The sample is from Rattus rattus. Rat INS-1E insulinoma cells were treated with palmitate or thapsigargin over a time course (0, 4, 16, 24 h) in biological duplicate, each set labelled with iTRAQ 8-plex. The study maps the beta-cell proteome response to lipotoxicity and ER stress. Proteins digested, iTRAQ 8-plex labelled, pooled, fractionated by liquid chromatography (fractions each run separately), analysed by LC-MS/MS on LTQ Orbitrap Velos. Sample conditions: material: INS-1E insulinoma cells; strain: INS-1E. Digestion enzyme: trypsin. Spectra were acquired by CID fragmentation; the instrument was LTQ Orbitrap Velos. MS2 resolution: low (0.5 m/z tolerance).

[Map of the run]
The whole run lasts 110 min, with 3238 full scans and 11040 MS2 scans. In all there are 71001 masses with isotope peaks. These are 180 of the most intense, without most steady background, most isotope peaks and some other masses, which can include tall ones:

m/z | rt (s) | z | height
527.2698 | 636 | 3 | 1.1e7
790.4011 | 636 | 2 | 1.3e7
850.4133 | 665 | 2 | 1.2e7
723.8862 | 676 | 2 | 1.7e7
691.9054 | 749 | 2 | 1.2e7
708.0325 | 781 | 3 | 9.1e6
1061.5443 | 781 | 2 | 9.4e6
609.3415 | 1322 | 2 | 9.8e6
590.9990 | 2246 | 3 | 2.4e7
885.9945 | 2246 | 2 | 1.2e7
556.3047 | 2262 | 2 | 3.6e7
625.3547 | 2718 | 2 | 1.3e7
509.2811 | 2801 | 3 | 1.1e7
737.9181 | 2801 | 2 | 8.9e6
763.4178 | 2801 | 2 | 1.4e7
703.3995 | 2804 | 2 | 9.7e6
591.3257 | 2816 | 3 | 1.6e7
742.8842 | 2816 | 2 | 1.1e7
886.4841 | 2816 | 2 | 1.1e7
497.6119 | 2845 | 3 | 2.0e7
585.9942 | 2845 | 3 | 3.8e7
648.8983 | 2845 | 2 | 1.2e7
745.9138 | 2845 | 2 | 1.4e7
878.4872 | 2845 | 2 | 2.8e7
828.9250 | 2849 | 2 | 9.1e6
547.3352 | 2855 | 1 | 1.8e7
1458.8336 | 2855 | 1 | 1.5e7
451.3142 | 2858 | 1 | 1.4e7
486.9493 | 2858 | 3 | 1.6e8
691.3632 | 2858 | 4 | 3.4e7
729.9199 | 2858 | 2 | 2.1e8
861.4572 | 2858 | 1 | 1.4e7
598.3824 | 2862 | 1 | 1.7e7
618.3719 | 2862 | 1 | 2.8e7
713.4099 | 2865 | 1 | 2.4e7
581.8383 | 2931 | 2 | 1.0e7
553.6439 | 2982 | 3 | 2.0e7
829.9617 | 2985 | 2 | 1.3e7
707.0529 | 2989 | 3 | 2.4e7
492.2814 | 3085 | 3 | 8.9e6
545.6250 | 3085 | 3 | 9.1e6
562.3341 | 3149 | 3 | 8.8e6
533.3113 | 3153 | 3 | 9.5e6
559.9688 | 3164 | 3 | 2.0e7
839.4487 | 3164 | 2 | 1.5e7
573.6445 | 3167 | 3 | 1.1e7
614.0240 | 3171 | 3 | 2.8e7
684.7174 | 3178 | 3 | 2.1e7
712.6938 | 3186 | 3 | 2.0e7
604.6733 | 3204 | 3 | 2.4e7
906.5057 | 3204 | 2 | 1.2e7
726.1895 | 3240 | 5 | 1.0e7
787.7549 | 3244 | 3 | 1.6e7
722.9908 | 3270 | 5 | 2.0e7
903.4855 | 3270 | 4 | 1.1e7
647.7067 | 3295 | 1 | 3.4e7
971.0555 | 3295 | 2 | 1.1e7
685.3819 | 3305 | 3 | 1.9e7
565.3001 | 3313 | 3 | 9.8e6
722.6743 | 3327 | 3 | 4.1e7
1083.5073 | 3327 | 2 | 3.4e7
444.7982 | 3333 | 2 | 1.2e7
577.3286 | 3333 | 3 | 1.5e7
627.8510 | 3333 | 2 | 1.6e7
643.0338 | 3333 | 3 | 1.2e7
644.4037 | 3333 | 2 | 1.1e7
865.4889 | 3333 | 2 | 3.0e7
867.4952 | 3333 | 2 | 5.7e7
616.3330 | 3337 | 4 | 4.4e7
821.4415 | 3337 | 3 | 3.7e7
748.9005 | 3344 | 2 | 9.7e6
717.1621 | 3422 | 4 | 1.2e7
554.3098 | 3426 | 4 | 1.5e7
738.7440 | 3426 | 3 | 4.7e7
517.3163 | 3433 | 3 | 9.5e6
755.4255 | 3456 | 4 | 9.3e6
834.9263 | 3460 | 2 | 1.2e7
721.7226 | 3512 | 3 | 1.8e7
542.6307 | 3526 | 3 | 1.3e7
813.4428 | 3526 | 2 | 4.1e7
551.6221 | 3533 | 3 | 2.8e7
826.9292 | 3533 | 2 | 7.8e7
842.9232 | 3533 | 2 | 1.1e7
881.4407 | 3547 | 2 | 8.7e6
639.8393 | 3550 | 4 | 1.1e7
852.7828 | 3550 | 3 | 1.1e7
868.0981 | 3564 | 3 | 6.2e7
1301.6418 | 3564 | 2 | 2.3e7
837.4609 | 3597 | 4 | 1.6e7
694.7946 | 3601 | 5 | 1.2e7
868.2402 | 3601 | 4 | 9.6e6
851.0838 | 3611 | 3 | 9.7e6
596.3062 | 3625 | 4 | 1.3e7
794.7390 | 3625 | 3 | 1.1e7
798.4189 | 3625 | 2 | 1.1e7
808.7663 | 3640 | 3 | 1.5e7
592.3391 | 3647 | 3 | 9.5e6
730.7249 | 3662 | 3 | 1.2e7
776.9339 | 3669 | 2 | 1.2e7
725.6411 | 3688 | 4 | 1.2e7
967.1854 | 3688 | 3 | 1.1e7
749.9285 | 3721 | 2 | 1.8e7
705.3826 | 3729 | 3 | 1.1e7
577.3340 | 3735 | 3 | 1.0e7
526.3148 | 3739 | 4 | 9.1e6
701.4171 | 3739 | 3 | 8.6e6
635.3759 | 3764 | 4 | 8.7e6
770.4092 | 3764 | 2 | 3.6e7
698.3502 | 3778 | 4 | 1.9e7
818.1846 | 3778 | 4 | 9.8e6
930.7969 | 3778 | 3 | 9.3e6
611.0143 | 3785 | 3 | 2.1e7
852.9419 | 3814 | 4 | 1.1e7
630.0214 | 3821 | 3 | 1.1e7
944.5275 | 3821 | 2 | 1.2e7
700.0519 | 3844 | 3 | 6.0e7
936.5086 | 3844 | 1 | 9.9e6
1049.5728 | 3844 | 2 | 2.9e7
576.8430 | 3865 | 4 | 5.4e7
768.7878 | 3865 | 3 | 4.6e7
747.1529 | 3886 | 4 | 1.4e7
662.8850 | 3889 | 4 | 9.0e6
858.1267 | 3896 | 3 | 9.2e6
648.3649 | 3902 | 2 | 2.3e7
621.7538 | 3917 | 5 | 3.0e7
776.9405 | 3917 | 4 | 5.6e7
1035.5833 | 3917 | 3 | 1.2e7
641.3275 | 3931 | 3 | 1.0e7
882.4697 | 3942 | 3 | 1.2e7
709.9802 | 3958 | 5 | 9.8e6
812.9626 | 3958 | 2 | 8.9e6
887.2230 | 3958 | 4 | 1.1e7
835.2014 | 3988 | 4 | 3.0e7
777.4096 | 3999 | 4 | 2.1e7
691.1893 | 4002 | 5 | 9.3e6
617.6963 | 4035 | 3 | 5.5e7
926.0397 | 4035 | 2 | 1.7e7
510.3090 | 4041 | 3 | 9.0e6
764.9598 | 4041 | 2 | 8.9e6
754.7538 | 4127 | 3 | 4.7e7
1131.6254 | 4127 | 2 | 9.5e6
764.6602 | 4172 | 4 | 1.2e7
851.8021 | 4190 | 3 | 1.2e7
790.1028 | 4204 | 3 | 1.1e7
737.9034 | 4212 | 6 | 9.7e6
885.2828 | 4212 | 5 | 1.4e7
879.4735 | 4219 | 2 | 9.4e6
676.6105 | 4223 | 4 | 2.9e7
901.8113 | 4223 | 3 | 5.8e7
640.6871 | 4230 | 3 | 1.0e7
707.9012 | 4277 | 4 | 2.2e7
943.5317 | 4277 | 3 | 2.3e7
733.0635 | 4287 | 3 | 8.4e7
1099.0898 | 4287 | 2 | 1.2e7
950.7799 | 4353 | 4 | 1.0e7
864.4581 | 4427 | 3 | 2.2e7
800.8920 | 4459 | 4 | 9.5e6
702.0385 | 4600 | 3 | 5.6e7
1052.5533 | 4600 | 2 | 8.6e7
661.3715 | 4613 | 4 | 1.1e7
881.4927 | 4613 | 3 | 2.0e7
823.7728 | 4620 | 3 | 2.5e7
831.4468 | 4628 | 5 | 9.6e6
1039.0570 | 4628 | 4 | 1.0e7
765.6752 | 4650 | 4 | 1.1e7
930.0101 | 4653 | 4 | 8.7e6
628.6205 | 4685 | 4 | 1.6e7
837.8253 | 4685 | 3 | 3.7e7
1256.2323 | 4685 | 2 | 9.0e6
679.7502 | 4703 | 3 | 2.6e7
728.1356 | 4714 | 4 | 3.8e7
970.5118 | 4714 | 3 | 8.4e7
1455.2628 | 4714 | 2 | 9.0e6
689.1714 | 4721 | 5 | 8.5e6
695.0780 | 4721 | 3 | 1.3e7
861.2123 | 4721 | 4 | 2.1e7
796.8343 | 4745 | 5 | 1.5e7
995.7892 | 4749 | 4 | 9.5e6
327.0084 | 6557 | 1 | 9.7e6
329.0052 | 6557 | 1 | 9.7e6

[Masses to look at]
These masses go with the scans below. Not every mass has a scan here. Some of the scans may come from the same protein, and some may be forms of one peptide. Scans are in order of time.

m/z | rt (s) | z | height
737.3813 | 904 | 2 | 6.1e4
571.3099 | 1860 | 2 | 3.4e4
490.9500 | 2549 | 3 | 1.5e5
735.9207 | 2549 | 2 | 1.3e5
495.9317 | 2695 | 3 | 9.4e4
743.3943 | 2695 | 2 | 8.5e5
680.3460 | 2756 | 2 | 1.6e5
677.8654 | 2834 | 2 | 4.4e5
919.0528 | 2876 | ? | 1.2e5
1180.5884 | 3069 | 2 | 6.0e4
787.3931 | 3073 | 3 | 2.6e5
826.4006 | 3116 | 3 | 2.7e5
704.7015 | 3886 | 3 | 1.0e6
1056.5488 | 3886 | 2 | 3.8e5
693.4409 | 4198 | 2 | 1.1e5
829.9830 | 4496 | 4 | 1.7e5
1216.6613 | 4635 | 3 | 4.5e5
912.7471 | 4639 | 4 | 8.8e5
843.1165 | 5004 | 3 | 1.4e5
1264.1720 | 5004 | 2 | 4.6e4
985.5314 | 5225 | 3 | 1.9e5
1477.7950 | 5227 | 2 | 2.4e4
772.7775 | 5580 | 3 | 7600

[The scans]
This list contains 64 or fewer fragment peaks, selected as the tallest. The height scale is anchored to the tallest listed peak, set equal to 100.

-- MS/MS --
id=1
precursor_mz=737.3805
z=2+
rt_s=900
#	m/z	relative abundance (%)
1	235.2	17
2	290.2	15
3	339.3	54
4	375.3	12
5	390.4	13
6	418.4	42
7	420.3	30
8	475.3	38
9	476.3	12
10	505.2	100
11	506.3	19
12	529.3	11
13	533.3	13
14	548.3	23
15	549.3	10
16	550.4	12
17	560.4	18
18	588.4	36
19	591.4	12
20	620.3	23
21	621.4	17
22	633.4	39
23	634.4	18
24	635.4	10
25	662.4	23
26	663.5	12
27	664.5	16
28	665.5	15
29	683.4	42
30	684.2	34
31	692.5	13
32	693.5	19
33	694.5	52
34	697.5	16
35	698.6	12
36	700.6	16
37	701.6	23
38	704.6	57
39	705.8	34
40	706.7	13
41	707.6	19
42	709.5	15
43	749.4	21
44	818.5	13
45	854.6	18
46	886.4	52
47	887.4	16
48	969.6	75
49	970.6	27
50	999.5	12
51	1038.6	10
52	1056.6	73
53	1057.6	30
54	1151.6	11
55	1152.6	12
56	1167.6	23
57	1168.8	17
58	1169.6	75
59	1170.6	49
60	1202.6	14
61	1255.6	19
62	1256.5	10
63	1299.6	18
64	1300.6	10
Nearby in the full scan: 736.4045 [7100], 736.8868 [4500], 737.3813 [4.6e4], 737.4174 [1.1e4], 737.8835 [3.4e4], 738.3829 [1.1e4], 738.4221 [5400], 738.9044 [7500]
Assignments: none
Putative IDs: no confident match

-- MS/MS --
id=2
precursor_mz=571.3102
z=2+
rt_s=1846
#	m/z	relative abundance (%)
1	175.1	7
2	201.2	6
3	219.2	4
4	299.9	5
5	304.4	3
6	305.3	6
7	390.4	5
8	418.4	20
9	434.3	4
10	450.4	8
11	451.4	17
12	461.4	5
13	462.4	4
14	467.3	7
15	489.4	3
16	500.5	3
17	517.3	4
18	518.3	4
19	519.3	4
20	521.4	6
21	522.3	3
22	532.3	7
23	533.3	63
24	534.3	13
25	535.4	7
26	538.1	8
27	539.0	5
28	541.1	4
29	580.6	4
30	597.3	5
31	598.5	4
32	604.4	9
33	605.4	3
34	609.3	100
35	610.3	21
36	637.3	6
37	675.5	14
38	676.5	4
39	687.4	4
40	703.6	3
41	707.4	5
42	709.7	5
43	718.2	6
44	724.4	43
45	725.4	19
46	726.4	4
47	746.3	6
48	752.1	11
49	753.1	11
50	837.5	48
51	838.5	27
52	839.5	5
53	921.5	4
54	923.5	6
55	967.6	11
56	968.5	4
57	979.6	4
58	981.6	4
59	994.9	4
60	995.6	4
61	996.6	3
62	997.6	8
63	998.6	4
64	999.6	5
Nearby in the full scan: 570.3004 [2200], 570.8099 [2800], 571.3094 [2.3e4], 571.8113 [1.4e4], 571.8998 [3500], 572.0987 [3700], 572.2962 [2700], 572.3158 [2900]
Assignments: y1 = 175.1, y3 = 467.3, y4 = 538.1, y5 = 609.3, y6 = 724.4, b1 = 418.4, b2 = 533.3, b3 = 604.4, b4 = 675.5, b6 = 967.6, y6-NH3 = 707.4, a1 = 390.4, b2 M+1 = 534.3, b3 M+1 = 605.4, y5 M+1 = 610.3, b4 M+1 = 676.5, y6 M+1 = 725.4, b6 M+1 = 968.5
Putative IDs:
- (itraq8)-IDAAYER (confidence 99%)

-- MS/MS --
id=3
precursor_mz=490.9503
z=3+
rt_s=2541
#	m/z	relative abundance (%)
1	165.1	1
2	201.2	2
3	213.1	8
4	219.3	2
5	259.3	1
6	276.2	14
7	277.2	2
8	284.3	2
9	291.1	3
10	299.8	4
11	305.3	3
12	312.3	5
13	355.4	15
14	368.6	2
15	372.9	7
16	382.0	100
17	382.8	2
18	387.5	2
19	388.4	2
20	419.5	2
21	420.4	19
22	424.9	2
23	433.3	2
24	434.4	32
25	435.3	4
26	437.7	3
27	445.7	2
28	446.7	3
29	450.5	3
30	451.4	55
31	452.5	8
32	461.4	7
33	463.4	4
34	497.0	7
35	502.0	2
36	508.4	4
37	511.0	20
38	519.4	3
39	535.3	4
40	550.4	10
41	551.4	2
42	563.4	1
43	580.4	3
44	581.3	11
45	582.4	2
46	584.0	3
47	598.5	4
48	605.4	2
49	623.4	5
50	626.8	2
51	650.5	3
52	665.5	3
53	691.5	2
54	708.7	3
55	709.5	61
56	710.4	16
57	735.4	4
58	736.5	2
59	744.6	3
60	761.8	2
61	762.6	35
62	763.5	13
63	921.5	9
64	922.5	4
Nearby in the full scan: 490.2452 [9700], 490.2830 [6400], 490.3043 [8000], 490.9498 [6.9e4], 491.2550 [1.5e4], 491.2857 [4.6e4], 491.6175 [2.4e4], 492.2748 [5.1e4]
Assignments: y1 = 451.4, y2 = 550.4, y2^2 = 276.2, y3 = 665.5, y4 = 762.6, y4^2 = 382.0, y6^2 = 519.4, b1 = 434.4, b2 = 581.3, b3 = 709.5, b3^2 = 355.4, b5 = 921.5, b5^2 = 461.4, b6^2 = 511.0, y4-H2O = 744.6, b1 M+1 = 435.3, y2 M+1 = 551.4, b2 M+1 = 582.4, b3 M+1 = 710.4, y4 M+1 = 763.5, b5 M+1 = 922.5
Putative IDs:
- (itraq8)-EFQPDVK(itraq8) (confidence 99%)

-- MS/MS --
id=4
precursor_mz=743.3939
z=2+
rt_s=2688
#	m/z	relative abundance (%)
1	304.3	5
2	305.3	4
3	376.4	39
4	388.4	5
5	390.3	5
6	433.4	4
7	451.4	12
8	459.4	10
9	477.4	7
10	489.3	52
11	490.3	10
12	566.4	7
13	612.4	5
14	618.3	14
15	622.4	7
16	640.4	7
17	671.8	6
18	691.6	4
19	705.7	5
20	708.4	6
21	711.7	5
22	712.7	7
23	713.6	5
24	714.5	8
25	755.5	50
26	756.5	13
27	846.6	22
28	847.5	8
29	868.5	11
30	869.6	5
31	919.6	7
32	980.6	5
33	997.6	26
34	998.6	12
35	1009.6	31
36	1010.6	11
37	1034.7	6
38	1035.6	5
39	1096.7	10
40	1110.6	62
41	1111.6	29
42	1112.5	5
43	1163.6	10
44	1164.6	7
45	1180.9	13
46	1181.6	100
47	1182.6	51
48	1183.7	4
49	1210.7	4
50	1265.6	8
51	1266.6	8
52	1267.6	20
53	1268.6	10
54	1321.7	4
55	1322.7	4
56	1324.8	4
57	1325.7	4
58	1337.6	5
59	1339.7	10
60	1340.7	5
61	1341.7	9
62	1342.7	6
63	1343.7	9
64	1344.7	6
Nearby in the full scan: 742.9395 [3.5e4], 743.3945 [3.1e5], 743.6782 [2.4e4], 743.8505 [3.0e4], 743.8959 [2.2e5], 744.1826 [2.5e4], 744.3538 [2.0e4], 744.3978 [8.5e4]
Assignments: y3 = 390.3, y4 = 489.3, y5 = 618.3, y7 = 846.6, y8 = 1009.6, y9 = 1110.6, b1 = 376.4, b2 = 477.4, b3 = 640.4, b4 = 755.5, b5 = 868.5, b6 = 997.6, b7 = 1096.7, b8 = 1210.7, y6-NH3 = 714.5, b2-H2O = 459.4, b3-H2O = 622.4, b6-NH3 = 980.6, a3 = 612.4, y4 M+1 = 490.3, b4 M+1 = 756.5, y7 M+1 = 847.5, b5 M+1 = 869.6, b6 M+1 = 998.6, y8 M+1 = 1010.6, y9 M+1 = 1111.6
Putative IDs:
- (itraq8)-ATYDIEVNTR (confidence 99%)

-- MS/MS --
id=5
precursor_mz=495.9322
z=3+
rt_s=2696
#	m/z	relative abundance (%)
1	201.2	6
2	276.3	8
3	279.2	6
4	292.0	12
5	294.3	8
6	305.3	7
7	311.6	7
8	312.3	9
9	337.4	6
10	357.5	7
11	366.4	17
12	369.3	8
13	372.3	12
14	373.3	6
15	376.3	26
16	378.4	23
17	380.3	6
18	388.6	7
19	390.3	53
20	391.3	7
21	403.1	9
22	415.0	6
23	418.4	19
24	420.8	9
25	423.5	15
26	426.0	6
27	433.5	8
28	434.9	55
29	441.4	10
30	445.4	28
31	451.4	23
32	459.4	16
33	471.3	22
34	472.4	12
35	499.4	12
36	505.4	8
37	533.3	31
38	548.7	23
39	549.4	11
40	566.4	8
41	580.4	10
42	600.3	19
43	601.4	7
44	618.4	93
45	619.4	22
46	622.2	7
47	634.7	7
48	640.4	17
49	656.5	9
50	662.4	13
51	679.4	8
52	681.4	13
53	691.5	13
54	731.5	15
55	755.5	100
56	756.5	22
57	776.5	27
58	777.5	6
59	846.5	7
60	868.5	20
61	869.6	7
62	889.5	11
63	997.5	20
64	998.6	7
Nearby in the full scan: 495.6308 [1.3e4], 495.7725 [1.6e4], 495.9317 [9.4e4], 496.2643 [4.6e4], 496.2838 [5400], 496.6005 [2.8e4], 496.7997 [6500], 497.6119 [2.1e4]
Same neutral mass as scan 4, in a different charge state and at about the same time. Shared peaks include scan 4's b1, b3, b4, b5, b6, y3, y5 and y7.
Assignments: y2 = 276.3, y3 = 390.3, y5 = 618.4, y6 = 731.5, y6^2 = 366.4, y7 = 846.5, y8^2 = 505.4, b1 = 376.3, b3 = 640.4, b4 = 755.5, b5 = 868.5, b5^2 = 434.9, b6 = 997.5, b6^2 = 499.4, b9^2 = 656.5, y7-H2O^2 = 415.0, b2-H2O = 459.4, y3 M+1 = 391.3, y5 M+1 = 619.4, b4 M+1 = 756.5, b5 M+1 = 869.6, b6 M+1 = 998.6
Putative IDs:
- (itraq8)-ATYDIEVNTR (confidence 99%)

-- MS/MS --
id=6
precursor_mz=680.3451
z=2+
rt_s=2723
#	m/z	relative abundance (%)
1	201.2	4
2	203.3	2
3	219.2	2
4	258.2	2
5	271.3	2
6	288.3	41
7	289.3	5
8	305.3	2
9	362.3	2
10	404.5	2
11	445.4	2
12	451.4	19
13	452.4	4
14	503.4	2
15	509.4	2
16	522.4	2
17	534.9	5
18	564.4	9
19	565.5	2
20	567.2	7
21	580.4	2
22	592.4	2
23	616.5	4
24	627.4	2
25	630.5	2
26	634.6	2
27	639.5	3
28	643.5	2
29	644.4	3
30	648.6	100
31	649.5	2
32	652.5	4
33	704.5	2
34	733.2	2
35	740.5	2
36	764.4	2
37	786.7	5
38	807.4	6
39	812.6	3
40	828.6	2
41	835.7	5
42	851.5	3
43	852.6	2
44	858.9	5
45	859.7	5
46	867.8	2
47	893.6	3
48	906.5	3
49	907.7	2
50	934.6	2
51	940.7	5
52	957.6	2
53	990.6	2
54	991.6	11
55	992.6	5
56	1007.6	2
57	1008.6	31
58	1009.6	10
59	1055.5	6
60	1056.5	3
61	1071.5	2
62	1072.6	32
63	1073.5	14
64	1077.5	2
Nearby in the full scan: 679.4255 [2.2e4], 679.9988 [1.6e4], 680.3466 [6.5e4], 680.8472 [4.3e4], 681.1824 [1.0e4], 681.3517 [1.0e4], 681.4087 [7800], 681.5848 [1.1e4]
Assignments: y2 = 288.3, y6 = 704.5, y7 = 851.5, b1 = 362.3, b6 = 957.6, b7 = 1072.6, y7 M+1 = 852.6, b7 M+1 = 1073.5
Putative IDs:
- (itraq8)-GM(ox)FTAEDLR (confidence 99%)

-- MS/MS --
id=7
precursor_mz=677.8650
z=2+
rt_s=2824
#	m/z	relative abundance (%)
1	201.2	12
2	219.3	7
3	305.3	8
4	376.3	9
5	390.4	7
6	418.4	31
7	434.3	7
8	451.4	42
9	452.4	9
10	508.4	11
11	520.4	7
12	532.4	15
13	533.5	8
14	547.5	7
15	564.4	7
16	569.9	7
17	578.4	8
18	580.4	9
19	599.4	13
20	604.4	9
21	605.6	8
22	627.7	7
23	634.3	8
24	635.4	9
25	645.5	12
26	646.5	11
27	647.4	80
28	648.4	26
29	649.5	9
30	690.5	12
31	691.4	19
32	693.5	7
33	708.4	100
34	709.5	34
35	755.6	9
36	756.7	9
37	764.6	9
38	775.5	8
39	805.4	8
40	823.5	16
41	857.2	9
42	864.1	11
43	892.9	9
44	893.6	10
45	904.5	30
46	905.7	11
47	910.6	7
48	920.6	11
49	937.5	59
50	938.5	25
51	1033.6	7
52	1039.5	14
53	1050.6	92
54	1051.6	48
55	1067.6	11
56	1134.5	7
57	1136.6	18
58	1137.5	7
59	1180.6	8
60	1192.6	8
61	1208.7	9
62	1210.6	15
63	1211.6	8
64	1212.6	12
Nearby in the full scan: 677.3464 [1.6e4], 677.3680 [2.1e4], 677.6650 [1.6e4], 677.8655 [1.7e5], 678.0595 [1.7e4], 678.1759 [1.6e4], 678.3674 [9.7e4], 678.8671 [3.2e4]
Assignments: y3 = 451.4, y4 = 580.4, y5 = 708.4, y6 = 823.5, y7 = 937.5, b1 = 418.4, b2 = 532.4, b3 = 647.4, b4 = 775.5, b5 = 904.5, b6 = 1067.6, b7 = 1180.6, y3-NH3 = 434.3, y5-H2O = 690.5, y5-NH3 = 691.4, y6-H2O = 805.4, b6-NH3 = 1050.6, a1 = 390.4, y3 M+1 = 452.4, b3 M+1 = 648.4, y5 M+1 = 709.5, b5 M+1 = 905.7, y7 M+1 = 938.5, b6-NH3 M+1 = 1051.6
Putative IDs:
- (itraq8)-LNDQEYLR (confidence 99%)

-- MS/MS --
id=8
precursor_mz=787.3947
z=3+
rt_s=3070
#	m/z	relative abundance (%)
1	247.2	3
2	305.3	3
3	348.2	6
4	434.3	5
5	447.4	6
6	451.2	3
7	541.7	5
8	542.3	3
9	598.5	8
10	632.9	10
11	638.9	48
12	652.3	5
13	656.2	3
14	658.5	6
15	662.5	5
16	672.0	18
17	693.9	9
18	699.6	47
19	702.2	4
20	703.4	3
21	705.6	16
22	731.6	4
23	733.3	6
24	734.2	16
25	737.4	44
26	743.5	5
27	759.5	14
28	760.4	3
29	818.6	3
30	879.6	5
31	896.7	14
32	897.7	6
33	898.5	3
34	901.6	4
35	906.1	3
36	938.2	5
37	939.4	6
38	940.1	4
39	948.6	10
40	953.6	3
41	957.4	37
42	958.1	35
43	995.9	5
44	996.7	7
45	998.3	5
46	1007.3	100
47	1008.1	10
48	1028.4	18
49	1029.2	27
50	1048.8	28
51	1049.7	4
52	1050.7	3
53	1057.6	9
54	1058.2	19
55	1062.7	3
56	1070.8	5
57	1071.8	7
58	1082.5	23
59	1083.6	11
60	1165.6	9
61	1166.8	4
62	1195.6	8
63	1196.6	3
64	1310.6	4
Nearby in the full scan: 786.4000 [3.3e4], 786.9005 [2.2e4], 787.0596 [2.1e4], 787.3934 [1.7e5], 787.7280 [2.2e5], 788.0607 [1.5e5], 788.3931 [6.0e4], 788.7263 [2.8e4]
Assignments: y2 = 247.2, y3 = 348.2, y4 = 447.4, y5 = 879.6, y8 = 1165.6, b1 = 434.3, b3 = 652.3, b6 = 953.6, b7 = 1082.5, b8 = 1195.6, b8^2 = 598.5, b9 = 1310.6, b12^2 = 957.4, b13^2 = 1007.3, b14^2 = 1057.6, b12-H2O^2 = 948.6, b14-H2O^2 = 1048.8, b7 M+1 = 1083.6, y8 M+1 = 1166.8, b8 M+1 = 1196.6
Putative IDs:
- (itraq8)-EAM(ox)EDGEIDGNK(itraq8)VTLD (confidence 99%)

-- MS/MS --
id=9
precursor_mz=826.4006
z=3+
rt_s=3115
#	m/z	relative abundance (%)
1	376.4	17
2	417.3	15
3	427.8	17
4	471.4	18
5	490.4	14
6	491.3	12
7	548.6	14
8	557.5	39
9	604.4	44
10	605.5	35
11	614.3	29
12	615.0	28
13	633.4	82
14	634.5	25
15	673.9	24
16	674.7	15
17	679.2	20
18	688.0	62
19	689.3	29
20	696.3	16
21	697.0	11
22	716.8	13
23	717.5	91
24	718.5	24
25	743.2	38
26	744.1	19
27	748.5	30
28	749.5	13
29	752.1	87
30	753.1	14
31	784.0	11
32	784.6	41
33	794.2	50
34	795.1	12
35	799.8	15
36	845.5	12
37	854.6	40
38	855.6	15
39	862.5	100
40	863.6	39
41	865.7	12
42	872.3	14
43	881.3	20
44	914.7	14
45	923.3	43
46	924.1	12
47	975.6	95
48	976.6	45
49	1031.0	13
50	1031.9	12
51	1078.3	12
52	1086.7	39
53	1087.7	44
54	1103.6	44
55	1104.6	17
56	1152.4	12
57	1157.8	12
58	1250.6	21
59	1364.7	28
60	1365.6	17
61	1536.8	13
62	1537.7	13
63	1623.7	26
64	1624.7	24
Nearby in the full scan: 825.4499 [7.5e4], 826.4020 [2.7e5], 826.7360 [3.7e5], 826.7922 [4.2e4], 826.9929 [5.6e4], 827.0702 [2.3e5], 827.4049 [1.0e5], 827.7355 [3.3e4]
Assignments: y3 = 417.3, y5 = 633.4, y6 = 748.5, y7 = 862.5, y8 = 975.6, y9 = 1103.6, y10 = 1250.6, y11 = 1364.7, y13 = 1536.8, y14 = 1623.7, y15^2 = 881.3, b1 = 376.4, b2 = 490.4, b3 = 604.4, b4 = 717.5, b5 = 854.6, b5^2 = 427.8, b6^2 = 471.4, b8^2 = 557.5, b9^2 = 614.3, b10^2 = 688.0, b11^2 = 752.1, b13^2 = 865.7, b14^2 = 923.3, b16^2 = 1031.0, b17^2 = 1087.7, b18^2 = 1152.4, y7-NH3 = 845.5, y11-H2O^2 = 673.9, y5 M+1 = 634.5, b4 M+1 = 718.5, y6 M+1 = 749.5, b5 M+1 = 855.6, y7 M+1 = 863.6, y8 M+1 = 976.6, y9 M+1 = 1104.6, y11 M+1 = 1365.6, y13 M+1 = 1537.7, y14 M+1 = 1624.7
Putative IDs:
- (itraq8)-ANNLHSGDNFQLNDSEIER (confidence 99%)

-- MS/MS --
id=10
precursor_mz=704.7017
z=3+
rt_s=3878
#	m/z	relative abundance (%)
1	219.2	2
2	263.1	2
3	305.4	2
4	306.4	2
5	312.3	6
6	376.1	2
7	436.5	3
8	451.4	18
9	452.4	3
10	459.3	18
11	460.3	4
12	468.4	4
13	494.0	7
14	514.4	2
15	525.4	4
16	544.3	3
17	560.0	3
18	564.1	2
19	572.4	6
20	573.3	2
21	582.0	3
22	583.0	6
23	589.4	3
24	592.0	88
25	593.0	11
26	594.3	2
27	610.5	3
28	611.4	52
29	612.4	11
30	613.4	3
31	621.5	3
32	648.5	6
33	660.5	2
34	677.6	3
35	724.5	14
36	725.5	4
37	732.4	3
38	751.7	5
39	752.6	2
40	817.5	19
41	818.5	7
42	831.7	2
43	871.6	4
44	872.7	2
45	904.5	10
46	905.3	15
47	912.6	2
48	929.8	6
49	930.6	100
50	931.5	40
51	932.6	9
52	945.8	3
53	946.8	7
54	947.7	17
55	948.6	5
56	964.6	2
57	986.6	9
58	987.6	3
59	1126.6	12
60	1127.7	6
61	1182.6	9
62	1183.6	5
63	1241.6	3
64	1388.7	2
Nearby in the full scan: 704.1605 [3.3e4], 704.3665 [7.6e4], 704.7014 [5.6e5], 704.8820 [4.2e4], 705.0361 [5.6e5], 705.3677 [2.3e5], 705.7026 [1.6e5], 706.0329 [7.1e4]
Assignments: y1 = 451.4, y2 = 611.4, y2^2 = 306.4, y3 = 724.5, y4 = 871.6, y4^2 = 436.5, y5 = 986.6, y7 = 1182.6, y7^2 = 592.0, y8^2 = 648.5, b1 = 468.4, b2 = 525.4, b4 = 817.5, b5 = 930.6, b7 = 1126.6, b8 = 1241.6, b8^2 = 621.5, b9 = 1388.7, b10^2 = 751.7, y7-H2O^2 = 583.0, b5-H2O = 912.6, a3 = 660.5, y1 M+1 = 452.4, y2 M+1 = 612.4, y3 M+1 = 725.5, b4 M+1 = 818.5, y4 M+1 = 872.7, b5 M+1 = 931.5, y5 M+1 = 987.6, b7 M+1 = 1127.7, y7 M+1 = 1183.6
Putative IDs:
- (itraq8)-YGYEIPVDM(ox)LC(cam)K(itraq8) (confidence 99%)

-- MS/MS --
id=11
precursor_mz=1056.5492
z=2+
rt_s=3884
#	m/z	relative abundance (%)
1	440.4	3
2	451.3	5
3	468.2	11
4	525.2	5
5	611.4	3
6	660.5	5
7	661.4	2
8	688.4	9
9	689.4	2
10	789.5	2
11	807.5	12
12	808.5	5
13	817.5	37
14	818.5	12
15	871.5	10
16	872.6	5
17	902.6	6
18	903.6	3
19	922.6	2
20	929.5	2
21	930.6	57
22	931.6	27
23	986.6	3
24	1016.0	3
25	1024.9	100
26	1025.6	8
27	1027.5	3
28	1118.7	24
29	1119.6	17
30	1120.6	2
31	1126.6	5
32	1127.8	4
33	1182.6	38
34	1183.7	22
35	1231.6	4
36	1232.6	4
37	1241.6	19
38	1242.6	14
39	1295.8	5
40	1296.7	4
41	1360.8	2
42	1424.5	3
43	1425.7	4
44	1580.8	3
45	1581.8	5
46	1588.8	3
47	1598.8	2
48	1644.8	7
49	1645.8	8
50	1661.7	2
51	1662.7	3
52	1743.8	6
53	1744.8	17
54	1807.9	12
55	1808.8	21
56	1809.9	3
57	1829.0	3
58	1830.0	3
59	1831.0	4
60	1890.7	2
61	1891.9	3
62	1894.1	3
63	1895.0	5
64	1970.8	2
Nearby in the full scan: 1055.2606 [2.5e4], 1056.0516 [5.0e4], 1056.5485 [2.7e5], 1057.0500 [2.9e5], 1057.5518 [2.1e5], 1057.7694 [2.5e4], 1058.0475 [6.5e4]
The same neutral mass as scan 10, at another charge and at about the same time. Shared peaks include scan 10's b5, b7, b8, y1, y2, y4, y5 and y7.
Assignments: y1 = 451.3, y2 = 611.4, y4 = 871.5, y5 = 986.6, y7 = 1182.6, y8 = 1295.8, y11 = 1644.8, b1 = 468.2, b2 = 525.2, b3 = 688.4, b4 = 817.5, b5 = 930.6, b6 = 1027.5, b7 = 1126.6, b8 = 1241.6, b11 = 1661.7, a1 = 440.4, a3 = 660.5, a4 = 789.5, a5 = 902.6, a9 = 1360.8, b3 M+1 = 689.4, b4 M+1 = 818.5, y4 M+1 = 872.6, b5 M+1 = 931.6, y7 M+1 = 1183.7, b8 M+1 = 1242.6, y8 M+1 = 1296.7, y11 M+1 = 1645.8
Putative IDs:
- (itraq8)-YGYEIPVDM(ox)LC(cam)K(itraq8) (confidence 99%)

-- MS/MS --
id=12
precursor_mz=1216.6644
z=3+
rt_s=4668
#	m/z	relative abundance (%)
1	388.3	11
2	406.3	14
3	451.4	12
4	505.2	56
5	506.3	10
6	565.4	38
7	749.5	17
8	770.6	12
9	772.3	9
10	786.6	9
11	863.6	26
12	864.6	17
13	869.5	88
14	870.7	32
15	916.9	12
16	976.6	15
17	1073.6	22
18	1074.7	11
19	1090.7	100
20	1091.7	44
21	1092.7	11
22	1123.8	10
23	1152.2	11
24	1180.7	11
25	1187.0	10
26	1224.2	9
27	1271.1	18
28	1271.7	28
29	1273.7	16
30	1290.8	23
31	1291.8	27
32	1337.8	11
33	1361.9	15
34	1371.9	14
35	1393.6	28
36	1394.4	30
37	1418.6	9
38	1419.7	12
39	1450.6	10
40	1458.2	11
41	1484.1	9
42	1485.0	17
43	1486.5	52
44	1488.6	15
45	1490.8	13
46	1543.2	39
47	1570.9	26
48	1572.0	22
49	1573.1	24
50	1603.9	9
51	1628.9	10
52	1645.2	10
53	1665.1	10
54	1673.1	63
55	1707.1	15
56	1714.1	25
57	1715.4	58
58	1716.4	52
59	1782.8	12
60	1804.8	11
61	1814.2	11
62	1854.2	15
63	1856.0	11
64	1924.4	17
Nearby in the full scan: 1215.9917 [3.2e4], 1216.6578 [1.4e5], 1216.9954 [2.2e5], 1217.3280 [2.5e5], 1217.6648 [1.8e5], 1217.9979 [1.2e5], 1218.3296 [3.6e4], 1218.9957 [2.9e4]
Assignments: y1 = 451.4, y2 = 565.4, y4 = 749.5, y5 = 863.6, y6 = 976.6, y7 = 1090.7, y9 = 1290.8, y10 = 1361.9, y11 = 1490.8, b1 = 406.3, b2 = 505.2, b5 = 770.6, b6 = 869.5, b13 = 1570.9, b25^2 = 1393.6, b26^2 = 1450.6, y9-NH3 = 1273.7, b2 M+1 = 506.3, y5 M+1 = 864.6, b6 M+1 = 870.7, y7 M+1 = 1091.7, b13 M+1 = 1572.0
Putative IDs:
- (itraq8)-TVPPAVPGVTFLSGGQSEEEASINLNAINK(itraq8) (confidence 99%)

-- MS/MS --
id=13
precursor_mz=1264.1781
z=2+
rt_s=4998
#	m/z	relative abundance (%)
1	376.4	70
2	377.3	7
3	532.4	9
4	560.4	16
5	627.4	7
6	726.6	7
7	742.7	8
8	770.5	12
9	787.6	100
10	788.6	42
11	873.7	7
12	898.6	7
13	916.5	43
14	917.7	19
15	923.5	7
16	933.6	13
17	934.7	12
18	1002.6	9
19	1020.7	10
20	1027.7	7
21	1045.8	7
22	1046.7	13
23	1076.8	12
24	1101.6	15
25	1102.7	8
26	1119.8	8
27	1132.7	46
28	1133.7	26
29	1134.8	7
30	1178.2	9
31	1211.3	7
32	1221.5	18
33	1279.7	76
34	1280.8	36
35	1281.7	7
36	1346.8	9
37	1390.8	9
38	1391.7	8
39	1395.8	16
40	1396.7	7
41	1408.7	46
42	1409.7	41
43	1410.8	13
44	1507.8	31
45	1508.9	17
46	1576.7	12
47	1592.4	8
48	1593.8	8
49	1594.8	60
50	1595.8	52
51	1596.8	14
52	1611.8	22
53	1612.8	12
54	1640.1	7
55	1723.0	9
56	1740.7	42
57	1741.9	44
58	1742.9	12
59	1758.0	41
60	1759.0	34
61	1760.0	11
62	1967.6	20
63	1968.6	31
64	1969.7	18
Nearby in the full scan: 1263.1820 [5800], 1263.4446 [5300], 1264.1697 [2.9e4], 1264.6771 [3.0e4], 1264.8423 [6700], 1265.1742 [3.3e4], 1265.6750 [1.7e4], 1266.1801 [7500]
Assignments: y7 = 787.6, y8 = 916.5, y9 = 1045.8, y10 = 1132.7, y11 = 1279.7, y12 = 1408.7, y13 = 1507.8, y14 = 1594.8, y15 = 1758.0, y19^2 = 1076.8, b1 = 376.4, b3 = 560.4, b5 = 770.5, b6 = 933.6, b7 = 1020.7, b8 = 1119.8, b10 = 1395.8, b12 = 1611.8, b13 = 1740.7, y8-H2O = 898.6, y12-H2O = 1390.8, b7-H2O = 1002.6, b8-H2O = 1101.6, b12-H2O = 1593.8, b13-H2O = 1723.0, a3 = 532.4, a5 = 742.7, b1 M+1 = 377.3, y7 M+1 = 788.6, y8 M+1 = 917.7, b8-H2O M+1 = 1102.7, y10 M+1 = 1133.7, y11 M+1 = 1280.8, b10 M+1 = 1396.7, y12 M+1 = 1409.7, y13 M+1 = 1508.9, y14 M+1 = 1595.8, b12 M+1 = 1612.8, b13 M+1 = 1741.9, y15 M+1 = 1759.0
Putative IDs:
- (itraq8)-APSPLYSVEFSEEPFGVIVR (confidence 90%)

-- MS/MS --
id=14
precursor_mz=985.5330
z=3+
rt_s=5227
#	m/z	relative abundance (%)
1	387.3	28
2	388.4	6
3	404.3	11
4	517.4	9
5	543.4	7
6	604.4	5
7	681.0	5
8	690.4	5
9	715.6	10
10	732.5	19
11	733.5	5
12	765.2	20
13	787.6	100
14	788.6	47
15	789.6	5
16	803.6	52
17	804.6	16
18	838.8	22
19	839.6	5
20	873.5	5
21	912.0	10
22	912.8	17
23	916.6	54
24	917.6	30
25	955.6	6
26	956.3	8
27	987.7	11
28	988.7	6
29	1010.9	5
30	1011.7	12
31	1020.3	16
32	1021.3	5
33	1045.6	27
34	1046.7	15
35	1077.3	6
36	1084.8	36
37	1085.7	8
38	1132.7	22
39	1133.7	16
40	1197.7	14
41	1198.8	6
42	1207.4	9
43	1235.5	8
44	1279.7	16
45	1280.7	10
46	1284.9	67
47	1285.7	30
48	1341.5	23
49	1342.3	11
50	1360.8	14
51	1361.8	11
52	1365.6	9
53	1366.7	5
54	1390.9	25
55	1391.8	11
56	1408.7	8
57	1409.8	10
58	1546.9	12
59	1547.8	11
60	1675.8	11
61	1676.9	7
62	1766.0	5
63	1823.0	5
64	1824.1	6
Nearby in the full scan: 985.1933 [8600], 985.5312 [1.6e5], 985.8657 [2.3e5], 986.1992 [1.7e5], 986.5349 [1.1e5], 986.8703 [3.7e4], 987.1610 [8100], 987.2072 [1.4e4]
Compared with scan 13, this peptide measures about 427.24 Da heavier. Recurring here: scan 13's y7, y8, y9, y10, y11 and y12. Moved by the same mass: that scan's b1 to 803.6 (b5 here), b3 to 987.7 (b7 here), b6 to 1360.8 (b10 here), b8 to 1546.9 (b12 here), b10 to 1823.0 (b14 here).
Assignments: y3 = 387.3, y5 = 543.4, y6 = 690.4, y7 = 787.6, y8 = 916.6, y9 = 1045.6, y10 = 1132.7, y11 = 1279.7, y12 = 1408.7, b1 = 404.3, b2 = 517.4, b3 = 604.4, b4 = 732.5, b5 = 803.6, b7 = 987.7, b10 = 1360.8, b10^2 = 681.0, b12 = 1546.9, b13 = 1675.8, b13^2 = 838.8, b14 = 1823.0, b14^2 = 912.0, b15^2 = 955.6, b16^2 = 1020.3, b20^2 = 1235.5, b21^2 = 1284.9, b22^2 = 1341.5, b23^2 = 1390.9, b12-H2O^2 = 765.2, b17^2 or b8 = 1084.8, b9 or b19-H2O^2 = 1197.7, y3 M+1 = 388.4, b4 M+1 = 733.5, y7 M+1 = 788.6, b5 M+1 = 804.6, y8 M+1 = 917.6, b7 M+1 = 988.7, y9 M+1 = 1046.7, y10 M+1 = 1133.7, y11 M+1 = 1280.7, b10 M+1 = 1361.8, b12 M+1 = 1547.8, b13 M+1 = 1676.9, b14 M+1 = 1824.1
Putative IDs:
- (itraq8)-VLSQAPSPLYSVEFSEEPFGVIVR (confidence 99%)

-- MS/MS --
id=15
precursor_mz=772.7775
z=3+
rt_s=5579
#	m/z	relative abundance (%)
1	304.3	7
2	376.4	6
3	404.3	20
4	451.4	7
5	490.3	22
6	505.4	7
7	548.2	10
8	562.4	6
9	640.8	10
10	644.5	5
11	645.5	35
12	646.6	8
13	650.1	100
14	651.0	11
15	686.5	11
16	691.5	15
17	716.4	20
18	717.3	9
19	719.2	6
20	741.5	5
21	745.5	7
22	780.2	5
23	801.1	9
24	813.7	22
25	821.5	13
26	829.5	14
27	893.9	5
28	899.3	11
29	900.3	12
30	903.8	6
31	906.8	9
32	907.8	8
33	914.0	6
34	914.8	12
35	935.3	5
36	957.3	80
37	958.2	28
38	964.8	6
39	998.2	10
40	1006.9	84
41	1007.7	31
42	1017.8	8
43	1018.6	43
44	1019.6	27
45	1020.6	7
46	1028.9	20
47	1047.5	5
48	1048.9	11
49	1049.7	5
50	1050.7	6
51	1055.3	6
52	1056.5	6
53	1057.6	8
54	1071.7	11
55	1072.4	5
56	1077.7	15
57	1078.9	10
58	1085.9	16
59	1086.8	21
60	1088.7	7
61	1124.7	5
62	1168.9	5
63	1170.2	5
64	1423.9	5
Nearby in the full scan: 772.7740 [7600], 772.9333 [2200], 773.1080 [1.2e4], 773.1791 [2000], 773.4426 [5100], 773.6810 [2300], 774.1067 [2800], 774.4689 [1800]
Assignments: y2 = 304.3, y4 = 490.3, y6 = 716.4, y7 = 829.5, y11^2 = 650.1, y14^2 = 813.7, y16^2 = 906.8, y17^2 = 957.3, b1 = 404.3, b2 = 505.4, b3 = 562.4, b4 = 691.5, b7 = 1018.6, b12^2 = 801.1, b16^2 = 1006.9, b17^2 = 1071.7, b16-H2O^2 = 998.2, a1 = 376.4, y6 M+1 = 717.3, b7 M+1 = 1019.6
Putative IDs:
- (itraq8)-VTGEVLDILSRLPESVER (confidence 90%)

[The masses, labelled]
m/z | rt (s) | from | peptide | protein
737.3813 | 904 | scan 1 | unknown | -
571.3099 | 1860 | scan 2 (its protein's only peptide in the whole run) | (itraq8)-IDAAYER | Mmp24 (rests on one peptide)
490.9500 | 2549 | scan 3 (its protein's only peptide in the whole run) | (itraq8)-EFQPDVK(itraq8) | Ttc3 (rests on one peptide)
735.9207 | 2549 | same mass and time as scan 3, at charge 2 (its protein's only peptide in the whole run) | (itraq8)-EFQPDVK(itraq8) | Ttc3 (rests on one peptide)
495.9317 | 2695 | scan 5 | (itraq8)-ATYDIEVNTR | Flot1
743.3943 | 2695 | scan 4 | (itraq8)-ATYDIEVNTR | Flot1
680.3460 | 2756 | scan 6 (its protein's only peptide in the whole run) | (itraq8)-GM(ox)FTAEDLR | Atp6v1f (rests on one peptide)
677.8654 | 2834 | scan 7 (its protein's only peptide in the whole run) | (itraq8)-LNDQEYLR | Kntc1 (rests on one peptide)
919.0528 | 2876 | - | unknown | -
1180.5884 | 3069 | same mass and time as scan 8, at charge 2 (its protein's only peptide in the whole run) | (itraq8)-EAM(ox)EDGEIDGNK(itraq8)VTLD | Ncl (rests on one peptide)
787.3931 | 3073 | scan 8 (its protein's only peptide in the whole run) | (itraq8)-EAM(ox)EDGEIDGNK(itraq8)VTLD | Ncl (rests on one peptide)
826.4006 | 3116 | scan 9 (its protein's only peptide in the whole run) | (itraq8)-ANNLHSGDNFQLNDSEIER | Osbpl8 (rests on one peptide)
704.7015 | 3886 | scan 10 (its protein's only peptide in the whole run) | (itraq8)-YGYEIPVDM(ox)LC(cam)K(itraq8) | Psma6 (rests on one peptide)
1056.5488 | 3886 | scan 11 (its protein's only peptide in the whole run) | (itraq8)-YGYEIPVDM(ox)LC(cam)K(itraq8) | Psma6 (rests on one peptide)
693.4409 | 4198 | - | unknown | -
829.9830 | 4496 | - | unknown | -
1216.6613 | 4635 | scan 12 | (itraq8)-TVPPAVPGVTFLSGGQSEEEASINLNAINK(itraq8) | Aldoa
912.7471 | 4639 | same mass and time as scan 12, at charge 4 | (itraq8)-TVPPAVPGVTFLSGGQSEEEASINLNAINK(itraq8) | Aldoa
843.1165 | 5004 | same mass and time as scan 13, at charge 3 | (itraq8)-APSPLYSVEFSEEPFGVIVR | Gaa
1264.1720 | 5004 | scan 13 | (itraq8)-APSPLYSVEFSEEPFGVIVR | Gaa
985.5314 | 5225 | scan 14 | (itraq8)-VLSQAPSPLYSVEFSEEPFGVIVR | Gaa
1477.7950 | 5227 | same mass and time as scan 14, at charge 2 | (itraq8)-VLSQAPSPLYSVEFSEEPFGVIVR | Gaa
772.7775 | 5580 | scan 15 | (itraq8)-VTGEVLDILSRLPESVER | Flot1

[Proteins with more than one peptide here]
- Scans 4, 5 and 15: 2 peptides of Flotillin-1 (Flot1, Q9Z1E1, Rattus norvegicus). These scans cover residues 221-230 and 393-410 of its 428 residues.
- Scans 13 and 14: 2 peptides of Lysosomal alpha-glucosidase (Gaa, Q6P7A9, Rattus norvegicus). These scans cover residues 200-223 of its 953 residues.